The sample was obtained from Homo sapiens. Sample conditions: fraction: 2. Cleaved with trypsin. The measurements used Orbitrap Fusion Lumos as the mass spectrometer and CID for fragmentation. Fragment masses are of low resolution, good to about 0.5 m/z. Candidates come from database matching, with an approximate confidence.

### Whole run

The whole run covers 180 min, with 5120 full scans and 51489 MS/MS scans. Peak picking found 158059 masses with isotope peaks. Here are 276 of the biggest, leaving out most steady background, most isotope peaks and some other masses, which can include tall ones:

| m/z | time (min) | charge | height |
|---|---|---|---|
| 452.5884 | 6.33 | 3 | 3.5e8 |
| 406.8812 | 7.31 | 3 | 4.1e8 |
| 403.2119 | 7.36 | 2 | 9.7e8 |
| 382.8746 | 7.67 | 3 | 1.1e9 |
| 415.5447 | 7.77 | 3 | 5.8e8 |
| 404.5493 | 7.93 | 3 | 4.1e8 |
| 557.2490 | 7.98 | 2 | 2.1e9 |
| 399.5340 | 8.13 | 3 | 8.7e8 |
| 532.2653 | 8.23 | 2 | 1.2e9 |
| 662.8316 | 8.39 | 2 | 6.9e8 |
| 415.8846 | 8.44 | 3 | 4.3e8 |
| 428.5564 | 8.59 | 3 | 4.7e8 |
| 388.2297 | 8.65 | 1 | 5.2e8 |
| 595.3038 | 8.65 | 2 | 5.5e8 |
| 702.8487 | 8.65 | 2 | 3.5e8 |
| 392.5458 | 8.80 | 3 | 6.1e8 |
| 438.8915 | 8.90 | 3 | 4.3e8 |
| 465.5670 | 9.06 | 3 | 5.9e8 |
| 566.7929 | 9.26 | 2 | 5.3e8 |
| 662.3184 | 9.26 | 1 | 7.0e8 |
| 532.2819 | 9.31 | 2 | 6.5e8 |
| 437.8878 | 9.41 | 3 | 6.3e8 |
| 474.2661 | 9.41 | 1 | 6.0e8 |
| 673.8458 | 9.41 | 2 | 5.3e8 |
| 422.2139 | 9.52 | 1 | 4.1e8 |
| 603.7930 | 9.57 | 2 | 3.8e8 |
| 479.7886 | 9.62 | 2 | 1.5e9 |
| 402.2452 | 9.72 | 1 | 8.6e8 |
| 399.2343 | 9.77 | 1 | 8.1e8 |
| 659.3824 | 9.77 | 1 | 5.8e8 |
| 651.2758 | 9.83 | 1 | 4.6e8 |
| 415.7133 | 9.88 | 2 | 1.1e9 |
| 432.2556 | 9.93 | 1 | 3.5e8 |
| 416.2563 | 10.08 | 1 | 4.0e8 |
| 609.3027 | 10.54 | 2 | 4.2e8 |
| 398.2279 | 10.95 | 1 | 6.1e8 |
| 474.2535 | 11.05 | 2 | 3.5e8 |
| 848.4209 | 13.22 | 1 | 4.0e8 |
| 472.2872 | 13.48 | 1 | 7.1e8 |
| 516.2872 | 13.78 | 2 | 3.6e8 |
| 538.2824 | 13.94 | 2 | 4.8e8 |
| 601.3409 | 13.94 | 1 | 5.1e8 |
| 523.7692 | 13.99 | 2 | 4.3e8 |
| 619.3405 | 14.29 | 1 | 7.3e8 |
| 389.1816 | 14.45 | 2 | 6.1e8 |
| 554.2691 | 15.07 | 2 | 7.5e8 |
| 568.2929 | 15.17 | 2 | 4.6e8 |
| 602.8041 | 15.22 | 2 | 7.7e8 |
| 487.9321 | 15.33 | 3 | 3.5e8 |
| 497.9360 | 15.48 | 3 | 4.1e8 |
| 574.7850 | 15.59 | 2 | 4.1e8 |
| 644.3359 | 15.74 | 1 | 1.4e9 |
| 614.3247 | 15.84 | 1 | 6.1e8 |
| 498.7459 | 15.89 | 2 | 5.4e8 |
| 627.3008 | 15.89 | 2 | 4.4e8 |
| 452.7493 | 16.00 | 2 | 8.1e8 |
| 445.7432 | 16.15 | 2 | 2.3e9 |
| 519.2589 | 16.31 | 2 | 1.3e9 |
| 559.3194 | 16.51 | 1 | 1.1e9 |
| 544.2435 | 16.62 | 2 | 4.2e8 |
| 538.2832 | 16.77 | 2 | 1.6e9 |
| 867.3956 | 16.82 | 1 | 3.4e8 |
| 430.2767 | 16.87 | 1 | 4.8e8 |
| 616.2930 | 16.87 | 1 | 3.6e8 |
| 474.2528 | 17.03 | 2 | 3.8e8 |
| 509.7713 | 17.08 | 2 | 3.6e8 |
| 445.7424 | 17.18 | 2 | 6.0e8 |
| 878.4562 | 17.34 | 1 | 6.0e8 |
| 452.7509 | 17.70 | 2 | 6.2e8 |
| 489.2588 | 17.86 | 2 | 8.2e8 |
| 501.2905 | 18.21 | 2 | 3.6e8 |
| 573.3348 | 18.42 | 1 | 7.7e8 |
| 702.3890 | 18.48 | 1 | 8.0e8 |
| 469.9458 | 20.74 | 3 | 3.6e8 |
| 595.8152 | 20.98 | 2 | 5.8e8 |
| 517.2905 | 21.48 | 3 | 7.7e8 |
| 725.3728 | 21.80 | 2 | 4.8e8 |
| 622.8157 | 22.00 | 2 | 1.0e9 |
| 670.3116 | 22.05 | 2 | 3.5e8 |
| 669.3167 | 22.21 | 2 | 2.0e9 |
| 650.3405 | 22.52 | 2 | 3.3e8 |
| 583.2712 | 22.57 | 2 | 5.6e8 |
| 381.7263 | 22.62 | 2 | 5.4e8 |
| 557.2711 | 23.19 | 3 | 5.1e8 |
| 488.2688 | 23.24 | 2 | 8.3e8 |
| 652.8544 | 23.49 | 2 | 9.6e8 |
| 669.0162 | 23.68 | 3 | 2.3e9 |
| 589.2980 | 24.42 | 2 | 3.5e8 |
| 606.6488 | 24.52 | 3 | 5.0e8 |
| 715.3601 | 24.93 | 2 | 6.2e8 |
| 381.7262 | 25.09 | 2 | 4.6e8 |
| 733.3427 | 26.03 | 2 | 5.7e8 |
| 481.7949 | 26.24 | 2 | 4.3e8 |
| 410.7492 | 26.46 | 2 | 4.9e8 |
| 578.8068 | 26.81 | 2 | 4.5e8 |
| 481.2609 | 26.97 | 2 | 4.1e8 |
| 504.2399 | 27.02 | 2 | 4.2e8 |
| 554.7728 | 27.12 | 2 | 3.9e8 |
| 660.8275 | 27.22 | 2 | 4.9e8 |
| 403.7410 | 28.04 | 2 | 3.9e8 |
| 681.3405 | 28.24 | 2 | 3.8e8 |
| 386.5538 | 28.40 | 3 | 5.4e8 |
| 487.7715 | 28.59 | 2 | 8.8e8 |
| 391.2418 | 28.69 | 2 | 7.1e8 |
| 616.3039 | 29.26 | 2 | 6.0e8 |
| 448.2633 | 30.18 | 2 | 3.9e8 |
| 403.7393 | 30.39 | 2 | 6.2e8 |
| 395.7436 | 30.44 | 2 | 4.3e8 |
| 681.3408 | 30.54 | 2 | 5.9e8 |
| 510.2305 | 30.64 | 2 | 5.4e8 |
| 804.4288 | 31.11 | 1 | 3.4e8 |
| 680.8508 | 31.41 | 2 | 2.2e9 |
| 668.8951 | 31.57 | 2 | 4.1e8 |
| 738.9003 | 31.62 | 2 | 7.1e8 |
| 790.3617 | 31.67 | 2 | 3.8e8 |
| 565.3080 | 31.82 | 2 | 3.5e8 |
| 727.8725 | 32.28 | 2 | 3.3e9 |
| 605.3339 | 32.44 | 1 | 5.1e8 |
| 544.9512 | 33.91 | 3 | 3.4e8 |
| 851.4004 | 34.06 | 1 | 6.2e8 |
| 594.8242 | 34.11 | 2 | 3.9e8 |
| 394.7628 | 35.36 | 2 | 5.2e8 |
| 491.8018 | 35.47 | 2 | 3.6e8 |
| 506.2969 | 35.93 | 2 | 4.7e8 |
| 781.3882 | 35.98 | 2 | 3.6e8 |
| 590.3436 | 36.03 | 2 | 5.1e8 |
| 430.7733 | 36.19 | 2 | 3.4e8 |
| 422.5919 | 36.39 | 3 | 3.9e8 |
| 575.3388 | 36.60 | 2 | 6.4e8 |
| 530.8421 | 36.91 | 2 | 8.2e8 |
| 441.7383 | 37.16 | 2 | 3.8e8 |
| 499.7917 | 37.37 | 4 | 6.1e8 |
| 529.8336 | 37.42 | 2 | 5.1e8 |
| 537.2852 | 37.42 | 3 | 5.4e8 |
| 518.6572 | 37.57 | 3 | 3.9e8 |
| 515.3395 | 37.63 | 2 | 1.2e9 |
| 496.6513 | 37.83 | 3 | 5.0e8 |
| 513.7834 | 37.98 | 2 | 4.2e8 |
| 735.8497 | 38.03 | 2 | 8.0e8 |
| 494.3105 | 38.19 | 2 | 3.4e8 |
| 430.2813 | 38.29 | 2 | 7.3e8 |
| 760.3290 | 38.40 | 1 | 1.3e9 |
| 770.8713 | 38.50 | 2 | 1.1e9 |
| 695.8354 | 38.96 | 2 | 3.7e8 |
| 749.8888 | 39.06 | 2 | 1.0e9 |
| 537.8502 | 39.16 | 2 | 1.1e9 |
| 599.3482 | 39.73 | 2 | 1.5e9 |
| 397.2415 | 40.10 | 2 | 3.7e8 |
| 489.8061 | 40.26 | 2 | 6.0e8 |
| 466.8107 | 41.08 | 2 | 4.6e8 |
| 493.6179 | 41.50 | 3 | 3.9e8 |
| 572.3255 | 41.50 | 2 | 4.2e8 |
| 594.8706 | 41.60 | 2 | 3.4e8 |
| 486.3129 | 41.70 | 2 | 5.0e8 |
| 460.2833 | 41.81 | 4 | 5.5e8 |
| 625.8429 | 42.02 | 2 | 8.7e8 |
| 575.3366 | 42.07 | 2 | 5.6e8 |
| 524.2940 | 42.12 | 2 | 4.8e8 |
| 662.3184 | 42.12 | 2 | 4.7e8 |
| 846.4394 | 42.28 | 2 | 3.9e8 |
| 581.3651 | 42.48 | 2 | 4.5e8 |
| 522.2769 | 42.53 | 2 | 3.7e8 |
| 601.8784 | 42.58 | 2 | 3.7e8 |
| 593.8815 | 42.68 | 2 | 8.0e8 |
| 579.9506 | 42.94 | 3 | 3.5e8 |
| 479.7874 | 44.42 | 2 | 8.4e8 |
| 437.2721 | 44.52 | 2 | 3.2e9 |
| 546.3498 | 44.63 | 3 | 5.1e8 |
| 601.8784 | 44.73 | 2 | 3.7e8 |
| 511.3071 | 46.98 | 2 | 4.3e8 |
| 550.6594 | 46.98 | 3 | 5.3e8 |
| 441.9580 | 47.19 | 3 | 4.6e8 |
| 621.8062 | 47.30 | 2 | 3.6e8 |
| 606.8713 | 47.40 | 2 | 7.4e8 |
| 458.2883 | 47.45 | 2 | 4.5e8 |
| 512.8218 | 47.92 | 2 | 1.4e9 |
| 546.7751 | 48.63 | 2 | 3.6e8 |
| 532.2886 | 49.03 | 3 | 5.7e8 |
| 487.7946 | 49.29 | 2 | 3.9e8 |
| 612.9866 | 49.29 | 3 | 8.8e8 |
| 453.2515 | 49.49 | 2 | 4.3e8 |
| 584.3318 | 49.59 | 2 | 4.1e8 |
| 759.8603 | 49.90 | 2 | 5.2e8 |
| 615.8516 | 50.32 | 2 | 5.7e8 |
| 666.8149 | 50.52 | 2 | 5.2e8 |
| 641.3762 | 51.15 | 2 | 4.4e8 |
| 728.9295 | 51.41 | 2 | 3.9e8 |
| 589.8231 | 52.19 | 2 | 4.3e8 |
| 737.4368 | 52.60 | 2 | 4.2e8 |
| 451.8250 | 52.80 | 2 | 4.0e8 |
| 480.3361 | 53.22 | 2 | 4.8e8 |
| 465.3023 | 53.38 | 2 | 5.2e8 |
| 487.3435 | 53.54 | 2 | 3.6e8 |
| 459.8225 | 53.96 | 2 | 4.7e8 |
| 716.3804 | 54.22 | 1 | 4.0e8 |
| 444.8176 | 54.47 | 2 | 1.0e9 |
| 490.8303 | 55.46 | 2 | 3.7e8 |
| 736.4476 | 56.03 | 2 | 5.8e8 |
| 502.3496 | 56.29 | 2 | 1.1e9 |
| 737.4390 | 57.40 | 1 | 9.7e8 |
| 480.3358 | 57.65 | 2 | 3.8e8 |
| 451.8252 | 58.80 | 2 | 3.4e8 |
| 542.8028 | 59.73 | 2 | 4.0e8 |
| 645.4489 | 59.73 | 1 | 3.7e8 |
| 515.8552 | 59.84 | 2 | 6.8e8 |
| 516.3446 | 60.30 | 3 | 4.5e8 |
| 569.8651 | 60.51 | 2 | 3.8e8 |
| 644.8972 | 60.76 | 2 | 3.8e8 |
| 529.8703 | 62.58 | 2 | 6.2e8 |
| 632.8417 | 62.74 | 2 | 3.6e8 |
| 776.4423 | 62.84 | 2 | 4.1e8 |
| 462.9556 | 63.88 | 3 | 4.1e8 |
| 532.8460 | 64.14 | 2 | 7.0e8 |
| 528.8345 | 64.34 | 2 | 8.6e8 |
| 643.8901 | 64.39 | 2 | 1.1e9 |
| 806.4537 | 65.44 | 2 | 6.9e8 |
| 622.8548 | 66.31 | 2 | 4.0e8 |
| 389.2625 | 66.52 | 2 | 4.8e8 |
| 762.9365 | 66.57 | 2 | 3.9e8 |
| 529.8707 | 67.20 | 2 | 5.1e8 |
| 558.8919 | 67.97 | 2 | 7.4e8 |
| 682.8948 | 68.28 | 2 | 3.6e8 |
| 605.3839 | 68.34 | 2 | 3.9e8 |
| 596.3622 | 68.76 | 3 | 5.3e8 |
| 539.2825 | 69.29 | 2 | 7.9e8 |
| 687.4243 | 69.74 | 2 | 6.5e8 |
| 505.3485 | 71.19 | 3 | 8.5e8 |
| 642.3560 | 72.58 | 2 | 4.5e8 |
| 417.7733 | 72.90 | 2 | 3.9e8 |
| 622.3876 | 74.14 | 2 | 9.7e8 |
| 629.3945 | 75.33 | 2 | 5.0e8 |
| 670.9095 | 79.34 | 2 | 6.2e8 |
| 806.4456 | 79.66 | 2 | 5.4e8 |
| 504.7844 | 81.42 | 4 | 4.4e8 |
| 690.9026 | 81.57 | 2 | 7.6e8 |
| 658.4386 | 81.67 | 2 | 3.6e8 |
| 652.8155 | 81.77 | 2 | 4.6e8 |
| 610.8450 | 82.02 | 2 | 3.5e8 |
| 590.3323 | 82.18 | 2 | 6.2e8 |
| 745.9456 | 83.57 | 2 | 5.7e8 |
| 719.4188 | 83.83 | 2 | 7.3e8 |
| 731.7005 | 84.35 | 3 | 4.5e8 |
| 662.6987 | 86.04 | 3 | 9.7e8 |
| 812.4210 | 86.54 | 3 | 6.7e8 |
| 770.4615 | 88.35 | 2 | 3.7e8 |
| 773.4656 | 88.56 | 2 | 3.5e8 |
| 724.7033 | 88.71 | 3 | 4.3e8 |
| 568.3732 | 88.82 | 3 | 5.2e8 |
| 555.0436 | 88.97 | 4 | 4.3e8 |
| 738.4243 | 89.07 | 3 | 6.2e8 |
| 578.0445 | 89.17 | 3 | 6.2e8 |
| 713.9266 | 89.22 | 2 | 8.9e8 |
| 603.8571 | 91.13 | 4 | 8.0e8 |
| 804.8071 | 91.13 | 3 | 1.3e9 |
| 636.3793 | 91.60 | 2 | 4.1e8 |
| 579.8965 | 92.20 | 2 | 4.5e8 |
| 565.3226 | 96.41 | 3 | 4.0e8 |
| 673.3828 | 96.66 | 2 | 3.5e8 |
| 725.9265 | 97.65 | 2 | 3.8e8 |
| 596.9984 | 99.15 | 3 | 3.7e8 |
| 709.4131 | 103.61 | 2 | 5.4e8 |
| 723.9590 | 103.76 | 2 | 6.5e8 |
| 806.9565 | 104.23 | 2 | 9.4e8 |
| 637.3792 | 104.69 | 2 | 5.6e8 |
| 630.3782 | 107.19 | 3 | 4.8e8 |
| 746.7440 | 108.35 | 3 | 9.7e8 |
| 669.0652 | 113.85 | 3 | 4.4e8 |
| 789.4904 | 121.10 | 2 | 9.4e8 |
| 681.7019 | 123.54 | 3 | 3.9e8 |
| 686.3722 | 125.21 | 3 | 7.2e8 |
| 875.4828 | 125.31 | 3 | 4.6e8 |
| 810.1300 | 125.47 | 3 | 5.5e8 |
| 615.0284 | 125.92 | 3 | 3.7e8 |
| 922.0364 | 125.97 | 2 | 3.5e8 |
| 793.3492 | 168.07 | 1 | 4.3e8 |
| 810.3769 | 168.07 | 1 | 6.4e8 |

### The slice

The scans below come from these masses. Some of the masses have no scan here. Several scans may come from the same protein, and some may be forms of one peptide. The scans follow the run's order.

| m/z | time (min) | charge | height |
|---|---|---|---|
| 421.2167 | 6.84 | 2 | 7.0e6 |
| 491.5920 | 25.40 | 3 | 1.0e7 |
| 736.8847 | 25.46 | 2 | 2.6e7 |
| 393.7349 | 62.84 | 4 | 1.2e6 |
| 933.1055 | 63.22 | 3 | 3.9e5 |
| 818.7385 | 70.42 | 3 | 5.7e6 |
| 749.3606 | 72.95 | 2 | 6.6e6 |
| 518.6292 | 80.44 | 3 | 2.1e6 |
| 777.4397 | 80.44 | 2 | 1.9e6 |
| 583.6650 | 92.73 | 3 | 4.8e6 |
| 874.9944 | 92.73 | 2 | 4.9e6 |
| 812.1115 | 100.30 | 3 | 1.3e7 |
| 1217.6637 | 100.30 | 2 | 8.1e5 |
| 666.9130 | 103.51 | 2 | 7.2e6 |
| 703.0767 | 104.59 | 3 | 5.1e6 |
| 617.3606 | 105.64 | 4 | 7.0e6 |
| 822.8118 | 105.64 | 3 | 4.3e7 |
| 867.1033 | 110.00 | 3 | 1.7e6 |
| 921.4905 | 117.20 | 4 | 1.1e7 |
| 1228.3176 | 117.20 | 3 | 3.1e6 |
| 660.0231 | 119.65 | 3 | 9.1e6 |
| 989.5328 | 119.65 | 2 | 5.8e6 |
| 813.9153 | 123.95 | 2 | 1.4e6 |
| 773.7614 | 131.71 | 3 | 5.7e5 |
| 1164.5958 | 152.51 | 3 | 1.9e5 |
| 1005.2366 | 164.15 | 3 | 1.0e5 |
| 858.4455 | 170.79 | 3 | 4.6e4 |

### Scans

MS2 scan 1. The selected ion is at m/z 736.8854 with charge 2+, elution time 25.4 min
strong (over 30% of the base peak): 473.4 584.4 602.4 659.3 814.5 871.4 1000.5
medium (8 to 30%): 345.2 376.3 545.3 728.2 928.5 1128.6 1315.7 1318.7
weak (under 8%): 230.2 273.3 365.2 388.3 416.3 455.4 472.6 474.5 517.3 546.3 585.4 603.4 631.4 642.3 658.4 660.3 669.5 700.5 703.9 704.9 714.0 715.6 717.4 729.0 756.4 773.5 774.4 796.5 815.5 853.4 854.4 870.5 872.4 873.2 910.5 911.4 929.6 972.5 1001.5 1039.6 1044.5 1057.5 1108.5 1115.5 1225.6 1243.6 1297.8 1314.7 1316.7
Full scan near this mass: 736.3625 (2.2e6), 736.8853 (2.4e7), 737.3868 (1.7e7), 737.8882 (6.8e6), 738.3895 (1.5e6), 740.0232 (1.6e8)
Ions assigned: 376.3 -> y1 +K[+229.1629]; 473.4 -> y2 +P; 602.4 -> y3 +E; 717.4 -> y4 +D; 814.5 -> y5 +P; 928.5 -> y6 +N; 1057.5 -> y7 +E; 1128.6 -> y8 +A; 345.2 -> b1 +[+229.1629]-D; 416.3 -> b2 +A; 545.3 -> b3 +E; 659.3 -> b4 +N; 756.4 -> b5 +P; 871.4 -> b6 +D; 1000.5 -> b7 +E; 455.4 -> y2-H2O; 584.4 -> y3-H2O; 796.5 -> y5-H2O; 910.5 -> y6-H2O; 911.4 -> y6-NH3; 1039.6 -> y7-H2O; 642.3 -> b4-NH3; 853.4 -> b6-H2O; 388.3 -> a2; 517.3 -> a3; 631.4 -> a4; 972.5 -> a7; 728.2 -> p-H2O++; 474.5 -> y2 isotope; 546.3 -> b3 isotope; 603.4 -> y3 isotope; 660.3 -> b4 isotope; 815.5 -> y5 isotope; 872.4 -> b6 isotope; 929.6 -> y6 isotope; 1001.5 -> b7 isotope
Best hit: [+229.1629]-DAENPDEPK[+229.1629]
How sure: high, 99%
From: Rab3 GTPase-activating protein non-catalytic subunit (RAB3GAP2, Q9H2M9)

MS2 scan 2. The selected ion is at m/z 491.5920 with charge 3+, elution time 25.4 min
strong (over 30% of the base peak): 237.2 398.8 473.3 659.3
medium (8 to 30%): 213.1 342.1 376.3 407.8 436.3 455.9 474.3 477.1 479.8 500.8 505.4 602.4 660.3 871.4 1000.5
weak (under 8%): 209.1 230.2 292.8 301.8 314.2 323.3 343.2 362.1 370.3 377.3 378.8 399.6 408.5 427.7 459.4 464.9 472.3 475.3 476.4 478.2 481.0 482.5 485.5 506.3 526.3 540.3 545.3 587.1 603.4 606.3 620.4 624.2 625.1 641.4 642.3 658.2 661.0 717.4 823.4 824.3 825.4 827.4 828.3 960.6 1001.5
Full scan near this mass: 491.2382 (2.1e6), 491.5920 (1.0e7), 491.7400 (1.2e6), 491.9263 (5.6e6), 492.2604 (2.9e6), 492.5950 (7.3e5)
Same neutral mass as scan 1, in a different charge state and at about the same time. The peaks in common include scan 1's b3, b4, b6, b7, y1, y2, y3 and y4.
Ions assigned: 376.3 -> y1 +K[+229.1629]; 473.3 -> y2 +P; 237.2 -> y2++; 602.4 -> y3 +E; 301.8 -> y3++; 717.4 -> y4 +D; 407.8 -> y5++ +P; 464.9 -> y6++ +N; 545.3 -> b3 +[+229.1629]-DAE; 659.3 -> b4 +N; 378.8 -> b5++ +P; 871.4 -> b6 +D; 436.3 -> b6++; 1000.5 -> b7 +E; 500.8 -> b7++; 398.8 -> y5-H2O++; 455.9 -> y6-H2O++; 641.4 -> b4-H2O; 642.3 -> b4-NH3; 540.3 -> b8-H2O++; 377.3 -> y1 isotope; 474.3 -> y2 isotope; 603.4 -> y3 isotope; 660.3 -> b4 isotope; 1001.5 -> b7 isotope
Best hit: [+229.1629]-DAENPDEPK[+229.1629]
How sure: high, 99%
From: Rab3 GTPase-activating protein non-catalytic subunit (RAB3GAP2, Q9H2M9)

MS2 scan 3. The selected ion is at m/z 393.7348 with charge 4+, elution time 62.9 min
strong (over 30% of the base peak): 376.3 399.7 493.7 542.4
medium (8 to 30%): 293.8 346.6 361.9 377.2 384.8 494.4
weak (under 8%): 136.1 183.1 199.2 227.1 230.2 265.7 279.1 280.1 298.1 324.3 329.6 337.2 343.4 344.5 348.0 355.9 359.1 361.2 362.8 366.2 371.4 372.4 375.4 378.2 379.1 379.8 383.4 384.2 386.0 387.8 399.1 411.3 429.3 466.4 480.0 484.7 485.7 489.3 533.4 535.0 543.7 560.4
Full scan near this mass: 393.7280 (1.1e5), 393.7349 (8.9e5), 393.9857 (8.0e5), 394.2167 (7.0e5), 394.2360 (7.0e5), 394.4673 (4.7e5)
Ions assigned: 376.3 -> y1 +K[+229.1629]; 489.3 -> y2 +I; 293.8 -> y3++ +P; 429.3 -> b5++; 493.7 -> b6++ +E; 542.4 -> b7++ +P; 377.2 -> y1 isotope
Best hit: [+229.1629]-HVYLDEPIK[+229.1629]
How sure: fairly high, 95%
From: Sarcolemmal membrane-associated protein (SLMAP, Q14BN4)

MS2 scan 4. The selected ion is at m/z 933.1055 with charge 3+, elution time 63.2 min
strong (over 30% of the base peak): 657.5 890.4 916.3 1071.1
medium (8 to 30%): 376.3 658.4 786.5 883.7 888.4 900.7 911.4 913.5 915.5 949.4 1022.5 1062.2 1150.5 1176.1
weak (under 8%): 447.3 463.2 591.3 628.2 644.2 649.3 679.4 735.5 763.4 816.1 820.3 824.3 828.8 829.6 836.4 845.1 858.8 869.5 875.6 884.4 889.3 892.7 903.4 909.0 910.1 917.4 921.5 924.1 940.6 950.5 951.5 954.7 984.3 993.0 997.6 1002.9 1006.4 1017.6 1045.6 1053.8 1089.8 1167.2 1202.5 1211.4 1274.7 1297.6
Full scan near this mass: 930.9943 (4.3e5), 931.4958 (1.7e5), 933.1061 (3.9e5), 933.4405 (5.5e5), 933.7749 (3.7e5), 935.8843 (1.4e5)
Ions assigned: 376.3 -> y1 +K[+229.1629]; 447.3 -> y2 +A; 657.5 -> y4 +PL; 786.5 -> y5 +E; 900.7 -> y6 +N; 888.4 -> y13++; 924.1 -> y14++ +A; 735.5 -> b5; 836.4 -> b6 +T; 951.5 -> b7 +D; 1022.5 -> b8 +A; 1150.5 -> b9 +Q; 1297.6 -> b10 +M[+15.9949]; 649.3 -> b10++; 949.4 -> b15++; 1071.1 -> b17++ +NE; 1176.1 -> b19++ +PL; 1062.2 -> b17-H2O++; 658.4 -> y4 isotope
Best hit: [+229.1629]-SSDDTTDAQM[+15.9949]DEQDLNEPLAK[+229.1629]
How sure: high, 99%
From: Sarcolemmal membrane-associated protein (SLMAP, Q14BN4)

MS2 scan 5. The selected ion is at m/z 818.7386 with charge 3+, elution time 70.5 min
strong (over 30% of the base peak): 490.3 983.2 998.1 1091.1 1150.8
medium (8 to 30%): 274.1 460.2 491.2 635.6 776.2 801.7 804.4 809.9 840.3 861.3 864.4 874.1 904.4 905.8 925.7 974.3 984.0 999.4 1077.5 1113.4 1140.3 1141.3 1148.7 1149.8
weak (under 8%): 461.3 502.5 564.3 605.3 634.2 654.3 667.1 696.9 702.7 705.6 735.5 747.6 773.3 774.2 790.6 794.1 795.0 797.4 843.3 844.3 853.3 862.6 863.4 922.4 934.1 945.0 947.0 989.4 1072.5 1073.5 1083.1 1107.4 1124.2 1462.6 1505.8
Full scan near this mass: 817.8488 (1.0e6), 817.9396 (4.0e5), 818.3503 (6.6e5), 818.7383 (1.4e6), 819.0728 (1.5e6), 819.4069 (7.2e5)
Ions assigned: 274.1 -> y2 +VR; 490.3 -> y4 +SE; 605.3 -> y5 +D; 667.1 -> y10++; 702.7 -> y11++ +A; 776.2 -> y12++ +F; 840.3 -> y13++ +E; 998.1 -> y16++ +GEE; 460.2 -> b2 +[+229.1629]-DD; 904.4 -> b6; 804.4 -> b11++; 861.3 -> b12++ +L; 925.7 -> b13++ +E; 983.2 -> b14++ +D; 1091.1 -> b16++ +SE; 1140.3 -> b17++ +V; 491.2 -> y4 isotope
Best hit: [+229.1629]-DDGEEEFAGAK[+229.1629]LEDSEVR
How sure: high, 99%
From: Cell cycle and apoptosis regulator protein 2 (CCAR2, Q8N163)

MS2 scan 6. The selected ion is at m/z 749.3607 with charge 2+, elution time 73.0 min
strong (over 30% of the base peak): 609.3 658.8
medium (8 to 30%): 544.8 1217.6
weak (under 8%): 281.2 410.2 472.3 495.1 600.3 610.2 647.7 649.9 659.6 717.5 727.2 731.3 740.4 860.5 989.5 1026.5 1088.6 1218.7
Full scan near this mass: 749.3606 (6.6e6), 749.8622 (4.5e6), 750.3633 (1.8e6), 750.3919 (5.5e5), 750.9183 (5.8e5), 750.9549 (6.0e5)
Ions assigned: 281.2 -> y2 +VY; 410.2 -> y3 +E; 1026.5 -> y9; 472.3 -> b2 +[+229.1629]-EI; 860.5 -> b6; 989.5 -> b7 +E; 1088.6 -> b8 +V; 544.8 -> b8++; 1217.6 -> b9 +E; 717.5 -> a5; 1218.7 -> b9 isotope
Best hit: [+229.1629]-EISEGDEVEVY
How sure: fairly high, 90%
From: RNA-binding protein FXR1 (FXR1, P51114)

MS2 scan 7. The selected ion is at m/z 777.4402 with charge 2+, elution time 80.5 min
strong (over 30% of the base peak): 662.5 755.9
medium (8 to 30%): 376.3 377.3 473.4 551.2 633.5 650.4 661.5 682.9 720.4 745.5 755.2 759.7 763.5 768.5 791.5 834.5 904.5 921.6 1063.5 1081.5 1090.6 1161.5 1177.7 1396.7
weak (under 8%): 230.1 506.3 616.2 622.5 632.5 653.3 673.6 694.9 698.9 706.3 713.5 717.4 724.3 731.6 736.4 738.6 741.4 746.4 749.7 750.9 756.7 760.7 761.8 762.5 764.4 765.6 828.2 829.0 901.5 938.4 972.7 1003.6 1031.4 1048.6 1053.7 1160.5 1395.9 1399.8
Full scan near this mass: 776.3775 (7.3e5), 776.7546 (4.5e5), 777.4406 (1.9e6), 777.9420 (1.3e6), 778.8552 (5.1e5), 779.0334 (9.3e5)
Ions assigned: 376.3 -> y1 +K[+229.1629]; 473.4 -> y2 +P; 633.5 -> y3 +C[+57.0215]; 720.4 -> y4 +S; 791.5 -> y5 +A; 904.5 -> y6 +L; 1003.6 -> y7 +V; 1090.6 -> y8 +S; 1177.7 -> y9 +S; 377.3 -> b1 +[+229.1629]-F; 551.2 -> b3 +SS; 650.4 -> b4 +V; 763.5 -> b5 +L; 834.5 -> b6 +A; 921.6 -> b7 +S; 1081.5 -> b8 +C[+57.0215]; 632.5 -> b4-H2O; 745.5 -> b5-H2O; 1063.5 -> b8-H2O; 622.5 -> a4; 768.5 -> p-H2O++; 746.4 -> b5-H2O isotope; 764.4 -> b5 isotope
Best hit: [+229.1629]-FSSVLASC[+57.0215]PK[+229.1629]
How sure: high, 99%
From: Transcription factor A, mitochondrial (TFAM, Q00059)

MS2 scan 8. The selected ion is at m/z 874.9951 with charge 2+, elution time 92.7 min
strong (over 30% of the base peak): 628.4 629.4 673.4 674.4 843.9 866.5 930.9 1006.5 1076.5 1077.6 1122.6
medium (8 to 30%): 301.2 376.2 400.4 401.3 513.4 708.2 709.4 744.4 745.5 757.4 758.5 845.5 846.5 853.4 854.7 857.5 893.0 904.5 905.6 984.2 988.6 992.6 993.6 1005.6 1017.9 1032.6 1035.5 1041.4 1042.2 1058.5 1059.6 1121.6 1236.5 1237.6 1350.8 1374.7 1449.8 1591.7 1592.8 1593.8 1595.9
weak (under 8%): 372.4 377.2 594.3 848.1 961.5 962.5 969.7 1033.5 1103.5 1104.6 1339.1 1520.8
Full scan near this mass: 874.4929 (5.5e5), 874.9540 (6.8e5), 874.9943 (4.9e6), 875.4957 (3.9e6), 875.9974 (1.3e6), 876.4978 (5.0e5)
Ions assigned: 376.2 -> y1 +K[+229.1629]; 673.4 -> y4 +PAE; 744.4 -> y5 +A; 845.5 -> y6 +T; 992.6 -> y7 +F; 1121.6 -> y8 +E; 1236.5 -> y9 +D; 301.2 -> b1 +[+229.1629]-A; 400.4 -> b2 +V; 513.4 -> b3 +L; 628.4 -> b4 +D; 757.4 -> b5 +E; 904.5 -> b6 +F; 1005.6 -> b7 +T; 1076.5 -> b8 +A; 1103.5 -> y8-H2O; 1104.6 -> y8-NH3; 1058.5 -> b8-H2O; 372.4 -> a2; 377.2 -> y1 isotope; 674.4 -> y4 isotope; 905.6 -> b6 isotope
Best hit: [+229.1629]-AVLDEFTAPAEK[+229.1629]
How sure: high, 99%
From: NEDD4-binding protein 1 (N4BP1, O75113)

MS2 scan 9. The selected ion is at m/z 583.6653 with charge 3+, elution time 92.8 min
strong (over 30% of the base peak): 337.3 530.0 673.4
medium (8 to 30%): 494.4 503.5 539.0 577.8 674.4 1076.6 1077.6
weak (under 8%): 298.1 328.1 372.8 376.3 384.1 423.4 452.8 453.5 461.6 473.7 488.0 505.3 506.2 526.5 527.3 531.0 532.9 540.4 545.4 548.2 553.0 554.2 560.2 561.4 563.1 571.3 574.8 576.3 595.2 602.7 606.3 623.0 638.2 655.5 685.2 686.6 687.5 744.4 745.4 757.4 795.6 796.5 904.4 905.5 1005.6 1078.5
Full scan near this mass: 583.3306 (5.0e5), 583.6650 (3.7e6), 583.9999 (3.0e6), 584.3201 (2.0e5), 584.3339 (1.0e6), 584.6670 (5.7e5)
Same neutral mass as scan 8, in a different charge state and at about the same time. The peaks in common include that scan's b7, b8, y1, y4 and y5.
Ions assigned: 376.3 -> y1 +K[+229.1629]; 505.3 -> y2 +E; 673.4 -> y4 +PA; 337.3 -> y4++; 744.4 -> y5 +A; 372.8 -> y5++; 1005.6 -> b7; 503.5 -> b7++; 1076.6 -> b8 +A; 539.0 -> b8++; 623.0 -> b10++ +PA; 687.5 -> b11++ +E; 494.4 -> b7-H2O++; 530.0 -> b8-H2O++; 577.8 -> p-H2O+++; 506.2 -> y2 isotope; 674.4 -> y4 isotope; 745.4 -> y5 isotope; 1077.6 -> b8 isotope
Best hit: [+229.1629]-AVLDEFTAPAEK[+229.1629]
How sure: high, 99%
From: NEDD4-binding protein 1 (N4BP1, O75113)

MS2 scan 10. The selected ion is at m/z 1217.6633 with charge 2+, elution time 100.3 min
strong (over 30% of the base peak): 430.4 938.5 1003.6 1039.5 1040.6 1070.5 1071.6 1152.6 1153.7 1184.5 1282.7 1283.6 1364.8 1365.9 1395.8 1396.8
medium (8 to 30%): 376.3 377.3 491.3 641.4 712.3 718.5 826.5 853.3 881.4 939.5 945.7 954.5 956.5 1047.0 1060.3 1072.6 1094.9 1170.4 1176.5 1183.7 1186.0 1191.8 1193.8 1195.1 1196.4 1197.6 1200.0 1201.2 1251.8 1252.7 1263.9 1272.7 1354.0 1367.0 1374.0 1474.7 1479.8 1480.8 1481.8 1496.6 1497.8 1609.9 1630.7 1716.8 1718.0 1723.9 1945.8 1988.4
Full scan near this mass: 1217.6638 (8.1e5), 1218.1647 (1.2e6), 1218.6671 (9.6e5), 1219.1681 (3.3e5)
Ions assigned: 376.3 -> y1 +K[+229.1629]; 491.3 -> y2 +D; 718.5 -> y4 +QV; 881.4 -> y5 +Y; 938.5 -> y6 +G; 1039.5 -> y7 +T; 1152.6 -> y8 +L; 1251.8 -> y9 +V; 1364.8 -> y10 +L; 954.5 -> y15++; 430.4 -> b2 +[+229.1629]-SL; 712.3 -> b5 +PGQ; 826.5 -> b6 +N; 1070.5 -> b8 +ED; 1183.7 -> b9 +L; 1282.7 -> b10 +V; 1395.8 -> b11 +L; 1716.8 -> b14 +TGY; 945.7 -> y15-H2O++; 1479.8 -> y11 or b12-NH3; 939.5 -> y6 isotope; 1040.6 -> y7 isotope; 1071.6 -> b8 isotope; 1252.7 -> y9 isotope; 1283.6 -> b10 isotope; 1718.0 -> b14 isotope
Best hit: [+229.1629]-SLPGQNEDLVLTGYQVDK[+229.1629]
How sure: high, 99%
From: Cystatin-A (CSTA, P01040)

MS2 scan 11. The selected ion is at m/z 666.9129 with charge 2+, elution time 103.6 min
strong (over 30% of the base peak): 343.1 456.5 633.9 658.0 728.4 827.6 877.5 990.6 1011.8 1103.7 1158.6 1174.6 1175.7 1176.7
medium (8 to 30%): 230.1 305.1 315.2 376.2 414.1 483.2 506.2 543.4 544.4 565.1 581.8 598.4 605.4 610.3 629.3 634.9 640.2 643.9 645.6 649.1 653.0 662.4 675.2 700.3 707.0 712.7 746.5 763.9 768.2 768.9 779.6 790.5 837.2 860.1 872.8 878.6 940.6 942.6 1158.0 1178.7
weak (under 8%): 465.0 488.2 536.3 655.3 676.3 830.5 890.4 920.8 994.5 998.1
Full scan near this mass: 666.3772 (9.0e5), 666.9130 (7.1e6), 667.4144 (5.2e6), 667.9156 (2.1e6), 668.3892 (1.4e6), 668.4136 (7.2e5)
Ions assigned: 506.2 -> y4; 605.4 -> y5 +V; 662.4 -> y6 +G; 790.5 -> y7 +Q; 877.5 -> y8 +S; 990.6 -> y9 +L; 343.1 -> b1 +[+229.1629]-L; 456.5 -> b2 +L; 543.4 -> b3 +S; 728.4 -> b5 +QG; 827.6 -> b6 +V; 940.6 -> b7 +I; 1011.8 -> b8 +A; 1158.6 -> b9 +F; 305.1 -> y2-NH3; 376.2 -> y3-NH3; 488.2 -> y4-H2O; 994.5 -> b8-NH3; 315.2 -> a1; 658.0 -> p-H2O++; 544.4 -> b3 isotope; 878.6 -> y8 isotope
Best hit: [+229.1629]-LLSQGVIAFR
How sure: high, 99%
From: S-phase kinase-associated protein 2 (SKP2, Q13309)

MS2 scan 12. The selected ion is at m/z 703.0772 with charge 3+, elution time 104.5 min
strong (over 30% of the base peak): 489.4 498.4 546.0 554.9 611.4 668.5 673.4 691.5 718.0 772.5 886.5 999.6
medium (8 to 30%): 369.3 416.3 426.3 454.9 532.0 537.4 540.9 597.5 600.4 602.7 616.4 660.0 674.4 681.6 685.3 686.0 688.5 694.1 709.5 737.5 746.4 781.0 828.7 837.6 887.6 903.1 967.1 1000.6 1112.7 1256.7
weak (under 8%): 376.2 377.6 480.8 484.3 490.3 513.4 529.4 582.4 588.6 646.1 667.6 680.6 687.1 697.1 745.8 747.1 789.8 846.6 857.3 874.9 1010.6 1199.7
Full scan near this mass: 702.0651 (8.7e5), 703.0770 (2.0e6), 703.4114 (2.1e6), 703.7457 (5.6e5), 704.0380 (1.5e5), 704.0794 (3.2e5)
Ions assigned: 416.3 -> y3 +LQR; 529.4 -> y4 +L; 616.4 -> y5 +S; 673.4 -> y6 +G; 772.5 -> y7 +V; 886.5 -> y8 +N; 999.6 -> y9 +I; 1112.7 -> y10 +L; 1199.7 -> y11 +S; 1256.7 -> y12 +G; 686.0 -> y13++ +N; 513.4 -> b3 +[+229.1629]-ALV; 369.3 -> b5++ +SH; 426.3 -> b6++ +N; 454.9 -> b7++ +G; 498.4 -> b8++ +S; 554.9 -> b9++ +L; 611.4 -> b10++ +I; 668.5 -> b11++ +N; 718.0 -> b12++ +V; 746.4 -> b13++ +G; 846.6 -> b15++ +SL; 903.1 -> b16++ +L; 967.1 -> b17++ +Q; 582.4 -> b4-H2O; 546.0 -> b9-H2O++; 781.0 -> b14-H2O++; 837.6 -> b15-H2O++; 600.4 -> b4 or y11++; 737.5 -> b5 or b13-H2O++; 697.1 -> p-H2O+++; 674.4 -> y6 isotope; 887.6 -> y8 isotope; 1000.6 -> y9 isotope
Best hit: [+229.1629]-ALVSHNGSLINVGSLLQR
How sure: high, 99%
From: Cell cycle and apoptosis regulator protein 2 (CCAR2, Q8N163)

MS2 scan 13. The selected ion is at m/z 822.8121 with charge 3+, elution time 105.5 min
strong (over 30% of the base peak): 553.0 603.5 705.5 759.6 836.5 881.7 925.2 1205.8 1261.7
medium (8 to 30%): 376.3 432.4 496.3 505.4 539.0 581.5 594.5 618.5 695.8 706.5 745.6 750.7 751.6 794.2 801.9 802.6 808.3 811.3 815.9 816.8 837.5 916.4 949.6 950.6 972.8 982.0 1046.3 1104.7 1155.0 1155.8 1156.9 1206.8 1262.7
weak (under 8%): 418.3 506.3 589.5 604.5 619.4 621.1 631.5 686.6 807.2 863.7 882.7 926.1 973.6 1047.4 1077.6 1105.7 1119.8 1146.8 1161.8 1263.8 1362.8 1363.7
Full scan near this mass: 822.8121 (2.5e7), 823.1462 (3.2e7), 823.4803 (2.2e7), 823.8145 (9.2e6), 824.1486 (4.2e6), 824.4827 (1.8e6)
Ions assigned: 376.3 -> y1 +K[+229.1629]; 505.4 -> y2 +E; 618.5 -> y3 +L; 705.5 -> y4 +S; 836.5 -> y5 +M; 949.6 -> y6 +I; 1077.6 -> y7 +Q; 1261.7 -> y9 +PS; 631.5 -> y9++; 1362.8 -> y10 +T; 802.6 -> y12++ +QL; 863.7 -> b3 +[+229.1629]-FK[+229.1629]E; 432.4 -> b3++; 496.3 -> b4++ +Q; 1104.7 -> b5 +L; 553.0 -> b5++; 1205.8 -> b6 +T; 603.5 -> b6++; 695.8 -> b8++ +PS; 759.6 -> b9++ +Q; 815.9 -> b10++ +I; 881.7 -> b11++ +M; 925.2 -> b12++ +S; 982.0 -> b13++ +L; 1046.3 -> b14++ +E; 973.6 -> b4-H2O; 686.6 -> b8-H2O++; 750.7 -> b9-H2O++; 807.2 -> b10-H2O++; 816.8 -> p-H2O+++; 506.3 -> y2 isotope; 619.4 -> y3 isotope; 706.5 -> y4 isotope; 837.5 -> y5 isotope; 950.6 -> y6 isotope; 1105.7 -> b5 isotope; 1206.8 -> b6 isotope; 1262.7 -> y9 isotope; 1363.7 -> y10 isotope
Best hit: [+229.1629]-FK[+229.1629]EQLTPSQIMSLEK[+229.1629]
How sure: high, 99%
From: Transcription factor A, mitochondrial (TFAM, Q00059)

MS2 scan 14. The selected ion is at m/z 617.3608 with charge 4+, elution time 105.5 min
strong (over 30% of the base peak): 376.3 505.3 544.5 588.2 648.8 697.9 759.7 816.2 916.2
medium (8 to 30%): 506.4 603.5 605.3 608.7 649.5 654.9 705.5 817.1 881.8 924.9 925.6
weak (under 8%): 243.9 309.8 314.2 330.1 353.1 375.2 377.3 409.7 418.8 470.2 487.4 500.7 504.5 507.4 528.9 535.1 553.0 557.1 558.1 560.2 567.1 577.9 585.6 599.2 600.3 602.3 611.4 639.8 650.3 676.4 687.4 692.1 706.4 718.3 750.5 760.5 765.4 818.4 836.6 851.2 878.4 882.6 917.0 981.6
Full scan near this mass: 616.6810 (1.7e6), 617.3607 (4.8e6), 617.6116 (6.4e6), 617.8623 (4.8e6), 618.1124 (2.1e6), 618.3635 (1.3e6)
The same neutral mass as scan 13, in a different charge state and at about the same time. The peaks in common include scan 13's b10++, b11++, b12++, b13++, y1, y2, y4 and y5.
Ions assigned: 376.3 -> y1 +K[+229.1629]; 505.3 -> y2 +E; 705.5 -> y4 +SL; 836.6 -> y5 +M; 697.9 -> y14+++; 603.5 -> b6++; 759.7 -> b9++ +PSQ; 816.2 -> b10++ +I; 881.8 -> b11++ +M; 924.9 -> b12++ +S; 981.6 -> b13++ +L; 916.2 -> b12-H2O++; 506.4 -> y2 isotope; 706.4 -> y4 isotope
Best hit: [+229.1629]-FK[+229.1629]EQLTPSQIMSLEK[+229.1629]
How sure: high, 99%
From: Transcription factor A, mitochondrial (TFAM, Q00059)

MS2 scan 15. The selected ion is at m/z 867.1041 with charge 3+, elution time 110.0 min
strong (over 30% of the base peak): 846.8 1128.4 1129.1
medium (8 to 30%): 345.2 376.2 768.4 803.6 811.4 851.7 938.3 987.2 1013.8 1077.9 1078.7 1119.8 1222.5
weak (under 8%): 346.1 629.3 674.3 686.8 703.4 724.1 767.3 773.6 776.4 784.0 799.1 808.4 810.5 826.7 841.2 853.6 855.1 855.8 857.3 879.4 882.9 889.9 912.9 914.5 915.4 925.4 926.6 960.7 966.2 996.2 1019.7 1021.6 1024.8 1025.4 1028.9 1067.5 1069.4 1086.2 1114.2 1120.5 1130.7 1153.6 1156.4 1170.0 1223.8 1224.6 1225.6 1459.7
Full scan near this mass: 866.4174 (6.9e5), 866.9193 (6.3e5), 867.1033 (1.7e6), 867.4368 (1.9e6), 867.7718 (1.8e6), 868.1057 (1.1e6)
Ions assigned: 703.4 -> y6; 1153.6 -> y10; 1128.4 -> y20++; 345.2 -> b1 +[+229.1629]-D; 724.1 -> b11++; 1077.9 -> b17++; 914.5 -> b6-NH3
Best hit: [+229.1629]-DPGERFPLSFASAEYQEALSR
How sure: high, 99%
From: N-acetylgalactosamine-6-sulfatase (GALNS, P34059)

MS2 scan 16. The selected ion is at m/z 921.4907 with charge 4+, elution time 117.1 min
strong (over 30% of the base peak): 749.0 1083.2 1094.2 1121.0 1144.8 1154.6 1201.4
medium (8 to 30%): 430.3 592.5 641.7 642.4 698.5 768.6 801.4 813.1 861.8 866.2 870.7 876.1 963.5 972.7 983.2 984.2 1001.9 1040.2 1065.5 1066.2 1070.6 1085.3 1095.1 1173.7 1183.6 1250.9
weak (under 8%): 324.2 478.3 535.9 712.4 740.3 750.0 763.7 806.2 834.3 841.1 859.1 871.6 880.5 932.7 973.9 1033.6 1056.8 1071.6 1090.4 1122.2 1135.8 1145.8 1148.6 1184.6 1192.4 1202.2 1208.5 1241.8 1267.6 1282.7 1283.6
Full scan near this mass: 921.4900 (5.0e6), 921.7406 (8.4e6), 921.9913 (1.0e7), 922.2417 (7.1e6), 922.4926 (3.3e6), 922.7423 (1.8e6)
Compared with scan 10, this peptide measures about 1248.62 Da heavier. Recurring here: that scan's b2, b5, b8, b9 and b10.
Ions assigned: 324.2 -> y3 +TGF; 1267.6 -> y9; 813.1 -> y10++ +K[+229.1629]; 870.7 -> y11++ +D; 1065.5 -> y14++ +YQV; 1094.2 -> y15++ +G; 1144.8 -> y16++ +T; 1201.4 -> y17++ +L; 801.4 -> y17+++; 1250.9 -> y18++ +V; 430.3 -> b2 +[+229.1629]-SL; 712.4 -> b5 +PGQ; 1070.6 -> b8 +NED; 1183.6 -> b9 +L; 592.5 -> b9++; 1282.7 -> b10 +V; 698.5 -> b11++ +L; 749.0 -> b12++ +T; 859.1 -> b14++ +GY; 972.7 -> b16++ +QV; 1001.9 -> b21+++; 1040.2 -> b22+++ +D; 1083.2 -> b23+++ +E; 1121.0 -> b24+++ +L; 1154.6 -> b25+++ +T; 1173.7 -> b26+++ +G; 768.6 -> b13-H2O++; 963.5 -> b16-H2O++ or b20+++; 1085.3 -> y25+++ or y15-H2O++; 1071.6 -> b8 isotope; 1184.6 -> b9 isotope; 1283.6 -> b10 isotope
Best hit: [+229.1629]-SLPGQNEDLVLTGYQVDK[+229.1629]NK[+229.1629]DDELTGF
How sure: high, 99%
From: Cystatin-A (CSTA, P01040)

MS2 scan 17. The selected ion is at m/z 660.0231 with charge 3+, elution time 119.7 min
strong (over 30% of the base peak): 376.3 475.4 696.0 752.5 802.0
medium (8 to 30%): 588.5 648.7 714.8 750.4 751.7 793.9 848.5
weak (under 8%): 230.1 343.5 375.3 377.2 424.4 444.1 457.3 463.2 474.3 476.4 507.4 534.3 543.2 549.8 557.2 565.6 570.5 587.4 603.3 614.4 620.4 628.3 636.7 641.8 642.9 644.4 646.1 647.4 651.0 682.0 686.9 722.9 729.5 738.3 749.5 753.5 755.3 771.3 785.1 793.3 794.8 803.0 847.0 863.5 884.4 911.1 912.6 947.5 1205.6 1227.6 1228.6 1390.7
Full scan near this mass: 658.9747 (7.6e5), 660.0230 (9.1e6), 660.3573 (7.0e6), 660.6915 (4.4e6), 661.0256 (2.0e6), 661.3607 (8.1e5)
Ions assigned: 376.3 -> y1 +K[+229.1629]; 475.4 -> y2 +V; 588.5 -> y3 +I; 751.7 -> y4 +Y; 793.9 -> y11++; 620.4 -> b3 +[+229.1629]-YNI; 749.5 -> b4 +E; 848.5 -> b5 +V; 947.5 -> b6 +V; 474.3 -> b6++; 1227.6 -> b8 +C[+47.9847]E; 614.4 -> b8++; 1390.7 -> b9 +Y; 696.0 -> b9++; 752.5 -> b10++ +I; 802.0 -> b11++ +V; 570.5 -> y3-H2O; 377.2 -> y1 isotope; 476.4 -> y2 isotope; 1228.6 -> b8 isotope
Best hit: [+229.1629]-YNIEVVC[+47.9847]EYIVK[+229.1629]
How sure: fairly high, 90%
From: Eukaryotic translation initiation factor 2 subunit 3B (EIF2S3B, Q2VIR3) (or a close relative)

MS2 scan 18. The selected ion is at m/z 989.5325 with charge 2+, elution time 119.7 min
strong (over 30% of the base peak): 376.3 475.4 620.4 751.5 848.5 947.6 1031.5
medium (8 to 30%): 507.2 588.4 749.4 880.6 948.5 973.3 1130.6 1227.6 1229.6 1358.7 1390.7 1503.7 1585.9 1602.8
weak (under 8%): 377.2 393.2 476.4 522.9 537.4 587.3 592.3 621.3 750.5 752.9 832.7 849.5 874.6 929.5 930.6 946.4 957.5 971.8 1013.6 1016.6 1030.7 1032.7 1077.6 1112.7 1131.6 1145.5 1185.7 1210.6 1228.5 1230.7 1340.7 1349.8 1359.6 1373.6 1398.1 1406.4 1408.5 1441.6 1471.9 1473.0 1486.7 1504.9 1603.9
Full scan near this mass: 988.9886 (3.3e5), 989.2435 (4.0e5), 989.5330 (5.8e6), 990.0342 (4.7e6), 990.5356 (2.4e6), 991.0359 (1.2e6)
The same neutral mass as scan 17, in a different charge state and at about the same time. The peaks in common include that scan's b5, b6, b8, b9, y1, y2, y3 and y4.
Ions assigned: 376.3 -> y1 +K[+229.1629]; 475.4 -> y2 +V; 588.4 -> y3 +I; 751.5 -> y4 +Y; 880.6 -> y5 +E; 1031.5 -> y6 +C[+47.9847]; 1130.6 -> y7 +V; 1229.6 -> y8 +V; 1358.7 -> y9 +E; 1471.9 -> y10 +I; 1585.9 -> y11 +N; 393.2 -> b1 +[+229.1629]-Y; 507.2 -> b2 +N; 620.4 -> b3 +I; 749.4 -> b4 +E; 848.5 -> b5 +V; 947.6 -> b6 +V; 1227.6 -> b8 +C[+47.9847]E; 1390.7 -> b9 +Y; 1503.7 -> b10 +I; 1602.8 -> b11 +V; 1013.6 -> y6-H2O; 1112.7 -> y7-H2O; 1340.7 -> y9-H2O; 929.5 -> b6-H2O; 930.6 -> b6-NH3; 1210.6 -> b8-NH3; 1373.6 -> b9-NH3; 1486.7 -> b10-NH3; 592.3 -> a3; 377.2 -> y1 isotope; 476.4 -> y2 isotope; 621.3 -> b3 isotope; 750.5 -> b4 isotope; 849.5 -> b5 isotope; 948.5 -> b6 isotope; 1032.7 -> y6 isotope; 1131.6 -> y7 isotope; 1228.5 -> b8 isotope; 1230.7 -> y8 isotope; 1359.6 -> y9 isotope; 1473.0 -> y10 isotope; 1504.9 -> b10 isotope; 1603.9 -> b11 isotope
Best hit: [+229.1629]-YNIEVVC[+47.9847]EYIVK[+229.1629]
How sure: fairly high, 90%
From: Eukaryotic translation initiation factor 2 subunit 3B (EIF2S3B, Q2VIR3) (or a close relative)

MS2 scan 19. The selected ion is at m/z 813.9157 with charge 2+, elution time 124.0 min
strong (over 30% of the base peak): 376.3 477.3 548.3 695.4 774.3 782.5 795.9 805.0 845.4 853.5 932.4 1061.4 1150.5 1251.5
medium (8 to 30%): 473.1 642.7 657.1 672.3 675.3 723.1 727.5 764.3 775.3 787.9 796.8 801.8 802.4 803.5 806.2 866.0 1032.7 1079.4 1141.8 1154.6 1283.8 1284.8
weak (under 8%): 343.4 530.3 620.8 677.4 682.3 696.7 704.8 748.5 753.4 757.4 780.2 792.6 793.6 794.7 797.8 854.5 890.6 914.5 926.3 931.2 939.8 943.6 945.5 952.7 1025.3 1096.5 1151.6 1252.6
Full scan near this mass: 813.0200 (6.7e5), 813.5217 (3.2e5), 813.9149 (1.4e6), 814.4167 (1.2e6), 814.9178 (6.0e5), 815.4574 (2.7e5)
Ions assigned: 376.3 -> y1 +K[+229.1629]; 477.3 -> y2 +T; 548.3 -> y3 +A; 695.4 -> y4 +F; 782.5 -> y5 +S; 853.5 -> y6 +A; 1154.6 -> y9 +SDV; 727.5 -> y12++ +EGL; 473.1 -> b4; 675.3 -> b6 +SD; 774.3 -> b7 +V; 845.4 -> b8 +A; 932.4 -> b9 +S; 1079.4 -> b10 +F; 1150.5 -> b11 +A; 1251.5 -> b12 +T; 530.3 -> y3-H2O; 677.4 -> y4-H2O; 914.5 -> b9-H2O; 1061.4 -> b10-H2O; 805.0 -> p-H2O++; 775.3 -> b7 isotope; 854.5 -> y6 isotope; 1151.6 -> b11 isotope; 1252.6 -> b12 isotope
Best hit: [+42.0106]-MEGLSDVASFATK[+229.1629]
How sure: high, 99%
From: StAR-related lipid transfer protein 4 (STARD4, Q96DR4)

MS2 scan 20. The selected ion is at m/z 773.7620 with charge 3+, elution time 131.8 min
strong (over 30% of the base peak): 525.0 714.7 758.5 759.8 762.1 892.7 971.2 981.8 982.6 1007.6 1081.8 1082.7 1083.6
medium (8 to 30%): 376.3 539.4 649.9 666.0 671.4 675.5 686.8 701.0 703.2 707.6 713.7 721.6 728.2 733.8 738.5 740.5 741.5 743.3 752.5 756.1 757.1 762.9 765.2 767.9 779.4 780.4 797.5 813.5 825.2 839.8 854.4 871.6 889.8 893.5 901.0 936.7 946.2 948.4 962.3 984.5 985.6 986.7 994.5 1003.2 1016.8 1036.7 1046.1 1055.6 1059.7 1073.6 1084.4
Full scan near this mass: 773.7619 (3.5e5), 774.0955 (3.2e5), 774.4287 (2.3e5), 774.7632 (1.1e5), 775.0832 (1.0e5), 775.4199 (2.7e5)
Ions assigned: 779.4 -> y6; 892.7 -> y7 +L; 525.0 -> y8++ +R; 825.2 -> y14++; 889.8 -> y15++ +E; 946.2 -> y16++ +L; 981.8 -> y17++ +A; 671.4 -> b4; 758.5 -> b5 +S; 871.6 -> b6 +I; 984.5 -> b7 +L; 1055.6 -> b8 +A; 714.7 -> b11++ +SER; 936.7 -> b15++; 1016.8 -> b16++ +C[+57.0215]; 740.5 -> b5-H2O; 762.1 -> b12-H2O++; 1007.6 -> b16-H2O++; 780.4 -> y6 isotope; 985.6 -> b7 isotope
Best hit: [+229.1629]-QALESILASERLPFSC[+57.0215]LR
How sure: high, 99%
From: Rab3 GTPase-activating protein non-catalytic subunit (RAB3GAP2, Q9H2M9)

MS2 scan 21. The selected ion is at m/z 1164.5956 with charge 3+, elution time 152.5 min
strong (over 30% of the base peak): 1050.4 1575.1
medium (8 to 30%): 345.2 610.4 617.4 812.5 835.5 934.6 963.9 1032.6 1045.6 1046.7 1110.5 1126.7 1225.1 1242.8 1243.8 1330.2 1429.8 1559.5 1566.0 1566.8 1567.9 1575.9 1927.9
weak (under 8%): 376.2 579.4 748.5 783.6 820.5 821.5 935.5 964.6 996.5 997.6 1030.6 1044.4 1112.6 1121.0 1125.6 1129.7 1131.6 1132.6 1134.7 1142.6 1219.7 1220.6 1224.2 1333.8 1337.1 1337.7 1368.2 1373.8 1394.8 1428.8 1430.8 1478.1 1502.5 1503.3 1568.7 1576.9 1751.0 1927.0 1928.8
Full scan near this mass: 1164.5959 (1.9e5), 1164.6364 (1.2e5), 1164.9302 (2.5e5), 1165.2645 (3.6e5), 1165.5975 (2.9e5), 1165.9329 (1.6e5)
Ions assigned: 376.2 -> y1 +K[+229.1629]; 617.4 -> y4 +GAI; 748.5 -> y5 +M; 835.5 -> y6 +S; 1045.6 -> y8 +PL; 1566.8 -> y12; 1927.0 -> y16; 1032.6 -> y17++ +H; 1125.6 -> y18++ +W; 1050.4 -> y27+++; 345.2 -> b1 +[+229.1629]-D; 610.4 -> b4 +PPA; 820.5 -> b6 +PL; 1030.6 -> b8 +PL; 1129.7 -> b9 +V; 1242.8 -> b10 +I; 1428.8 -> b11 +W; 1566.0 -> b12 +H; 783.6 -> b12++; 1224.2 -> b20++; 1502.5 -> b26++; 1142.6 -> y9-NH3; 963.9 -> y16++ or b16++; 1046.7 -> y8 isotope; 1567.9 -> y12 isotope; 1927.9 -> y16 isotope
Best hit: [+229.1629]-DPPAPLPLVIWHGMGDSC[+57.0215]C[+57.0215]NPLSMGAIK[+229.1629]
How sure: high, 99%
From: Palmitoyl-protein thioesterase 1 (PPT1, P50897)

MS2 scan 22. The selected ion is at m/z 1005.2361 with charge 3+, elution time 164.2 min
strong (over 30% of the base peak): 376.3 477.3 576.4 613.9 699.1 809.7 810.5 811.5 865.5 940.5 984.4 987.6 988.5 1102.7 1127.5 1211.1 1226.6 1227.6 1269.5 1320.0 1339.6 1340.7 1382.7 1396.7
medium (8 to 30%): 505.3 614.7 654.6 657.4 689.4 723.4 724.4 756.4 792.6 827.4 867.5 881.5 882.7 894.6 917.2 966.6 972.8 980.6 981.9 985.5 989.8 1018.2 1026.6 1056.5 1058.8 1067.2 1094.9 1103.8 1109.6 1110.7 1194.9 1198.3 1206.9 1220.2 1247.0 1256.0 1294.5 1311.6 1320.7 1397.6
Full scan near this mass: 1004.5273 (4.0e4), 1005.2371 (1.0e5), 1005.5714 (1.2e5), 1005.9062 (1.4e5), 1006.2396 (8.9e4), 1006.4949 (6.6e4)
Ions assigned: 376.3 -> y1 +K[+229.1629]; 477.3 -> y2 +T; 576.4 -> y3 +V; 723.4 -> y4 +F; 810.5 -> y5 +S; 881.5 -> y6 +A; 980.6 -> y7 +V; 1109.6 -> y8 +E; 809.7 -> y13++; 894.6 -> y15++ +LG; 1056.5 -> b10; 1127.5 -> b11 +A; 1226.6 -> b12 +V; 1339.6 -> b13 +L; 1396.7 -> b14 +G; 699.1 -> b14++; 1067.2 -> b21++; 1102.7 -> b22++ +A; 1269.5 -> b25++ +SFV; 1320.0 -> b26++ +T; 811.5 -> y5 isotope; 1227.6 -> b12 isotope; 1340.7 -> b13 isotope; 1397.6 -> b14 isotope
Best hit: [+229.1629]-ADGLGAGDVAAVLGPLGLQEVASFVTK[+229.1629]
How sure: high, 99%
From: Thiamine-triphosphatase (THTPA, Q9BU02)

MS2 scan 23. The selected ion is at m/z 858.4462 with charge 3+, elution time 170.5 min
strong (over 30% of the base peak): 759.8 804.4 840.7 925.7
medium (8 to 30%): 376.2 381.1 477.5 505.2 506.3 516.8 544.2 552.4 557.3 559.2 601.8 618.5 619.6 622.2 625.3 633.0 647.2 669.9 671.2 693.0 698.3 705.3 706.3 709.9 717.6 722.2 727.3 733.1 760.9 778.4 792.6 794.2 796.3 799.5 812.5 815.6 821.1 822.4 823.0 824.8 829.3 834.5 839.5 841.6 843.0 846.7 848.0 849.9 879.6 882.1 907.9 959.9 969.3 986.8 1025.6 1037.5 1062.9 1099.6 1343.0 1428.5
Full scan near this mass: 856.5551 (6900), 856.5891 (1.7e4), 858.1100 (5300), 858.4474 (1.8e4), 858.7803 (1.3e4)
Ions assigned: nothing assigned
Best hit: no peptide assigned

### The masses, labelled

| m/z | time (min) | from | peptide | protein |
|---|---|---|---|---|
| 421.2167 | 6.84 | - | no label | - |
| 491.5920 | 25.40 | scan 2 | [+229.1629]-DAENPDEPK[+229.1629] | RAB3GAP2 |
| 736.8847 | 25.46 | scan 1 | [+229.1629]-DAENPDEPK[+229.1629] | RAB3GAP2 |
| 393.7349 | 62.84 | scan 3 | [+229.1629]-HVYLDEPIK[+229.1629] | SLMAP |
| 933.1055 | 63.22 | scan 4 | [+229.1629]-SSDDTTDAQM[+15.9949]DEQDLNEPLAK[+229.1629] | SLMAP |
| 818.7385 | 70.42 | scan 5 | [+229.1629]-DDGEEEFAGAK[+229.1629]LEDSEVR | CCAR2 |
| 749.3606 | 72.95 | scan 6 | [+229.1629]-EISEGDEVEVY | FXR1 |
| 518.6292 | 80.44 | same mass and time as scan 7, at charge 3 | [+229.1629]-FSSVLASC[+57.0215]PK[+229.1629] | TFAM |
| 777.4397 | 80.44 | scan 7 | [+229.1629]-FSSVLASC[+57.0215]PK[+229.1629] | TFAM |
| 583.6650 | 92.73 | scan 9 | [+229.1629]-AVLDEFTAPAEK[+229.1629] | N4BP1 |
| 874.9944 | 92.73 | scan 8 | [+229.1629]-AVLDEFTAPAEK[+229.1629] | N4BP1 |
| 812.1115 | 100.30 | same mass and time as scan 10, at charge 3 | [+229.1629]-SLPGQNEDLVLTGYQVDK[+229.1629] | CSTA |
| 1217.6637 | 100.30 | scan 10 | [+229.1629]-SLPGQNEDLVLTGYQVDK[+229.1629] | CSTA |
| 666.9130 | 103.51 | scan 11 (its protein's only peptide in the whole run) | [+229.1629]-LLSQGVIAFR | SKP2 (rests on one peptide) |
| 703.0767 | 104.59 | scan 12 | [+229.1629]-ALVSHNGSLINVGSLLQR | CCAR2 |
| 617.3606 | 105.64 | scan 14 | [+229.1629]-FK[+229.1629]EQLTPSQIMSLEK[+229.1629] | TFAM |
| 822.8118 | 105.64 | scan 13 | [+229.1629]-FK[+229.1629]EQLTPSQIMSLEK[+229.1629] | TFAM |
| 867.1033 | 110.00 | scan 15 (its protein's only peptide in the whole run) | [+229.1629]-DPGERFPLSFASAEYQEALSR | GALNS (rests on one peptide) |
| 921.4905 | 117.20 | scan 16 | [+229.1629]-SLPGQNEDLVLTGYQVDK[+229.1629]NK[+229.1629]DDELTGF | CSTA |
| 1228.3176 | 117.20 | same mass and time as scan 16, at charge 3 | [+229.1629]-SLPGQNEDLVLTGYQVDK[+229.1629]NK[+229.1629]DDELTGF | CSTA |
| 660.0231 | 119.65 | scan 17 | [+229.1629]-YNIEVVC[+47.9847]EYIVK[+229.1629] | EIF2S3B (or a close relative) |
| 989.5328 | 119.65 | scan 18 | [+229.1629]-YNIEVVC[+47.9847]EYIVK[+229.1629] | EIF2S3B (or a close relative) |
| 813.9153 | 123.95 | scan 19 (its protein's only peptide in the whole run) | [+42.0106]-MEGLSDVASFATK[+229.1629] | STARD4 (rests on one peptide) |
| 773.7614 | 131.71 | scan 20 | [+229.1629]-QALESILASERLPFSC[+57.0215]LR | RAB3GAP2 |
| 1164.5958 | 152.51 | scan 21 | [+229.1629]-DPPAPLPLVIWHGMGDSC[+57.0215]C[+57.0215]NPLSMGAIK[+229.1629] | PPT1 |
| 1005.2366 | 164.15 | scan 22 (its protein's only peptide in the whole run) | [+229.1629]-ADGLGAGDVAAVLGPLGLQEVASFVTK[+229.1629] | THTPA (rests on one peptide) |
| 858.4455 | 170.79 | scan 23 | no label | - |

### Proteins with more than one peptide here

- Scans 1, 2 and 20: 2 peptides of Rab3 GTPase-activating protein non-catalytic subunit (RAB3GAP2, Q9H2M9). These scans cover residues 593-610 and 964-972 of its 1393 residues.
- Scans 3 and 4: 2 peptides of Sarcolemmal membrane-associated protein (SLMAP, Q14BN4). These scans cover residues 21-29 and 458-478 of its 828 residues.
- Scans 5 and 12: 2 peptides of Cell cycle and apoptosis regulator protein 2 (CCAR2, Q8N163). These scans cover residues 657-674 and 801-818 of its 923 residues.
- Scans 7, 13 and 14: 2 peptides of Transcription factor A, mitochondrial (TFAM, Q00059). These scans cover residues 42-51 and 117-131 of its 246 residues.
- Scans 10 and 16: 2 peptides of Cystatin-A (CSTA, P01040). These scans cover residues 72-98 of its 98 residues.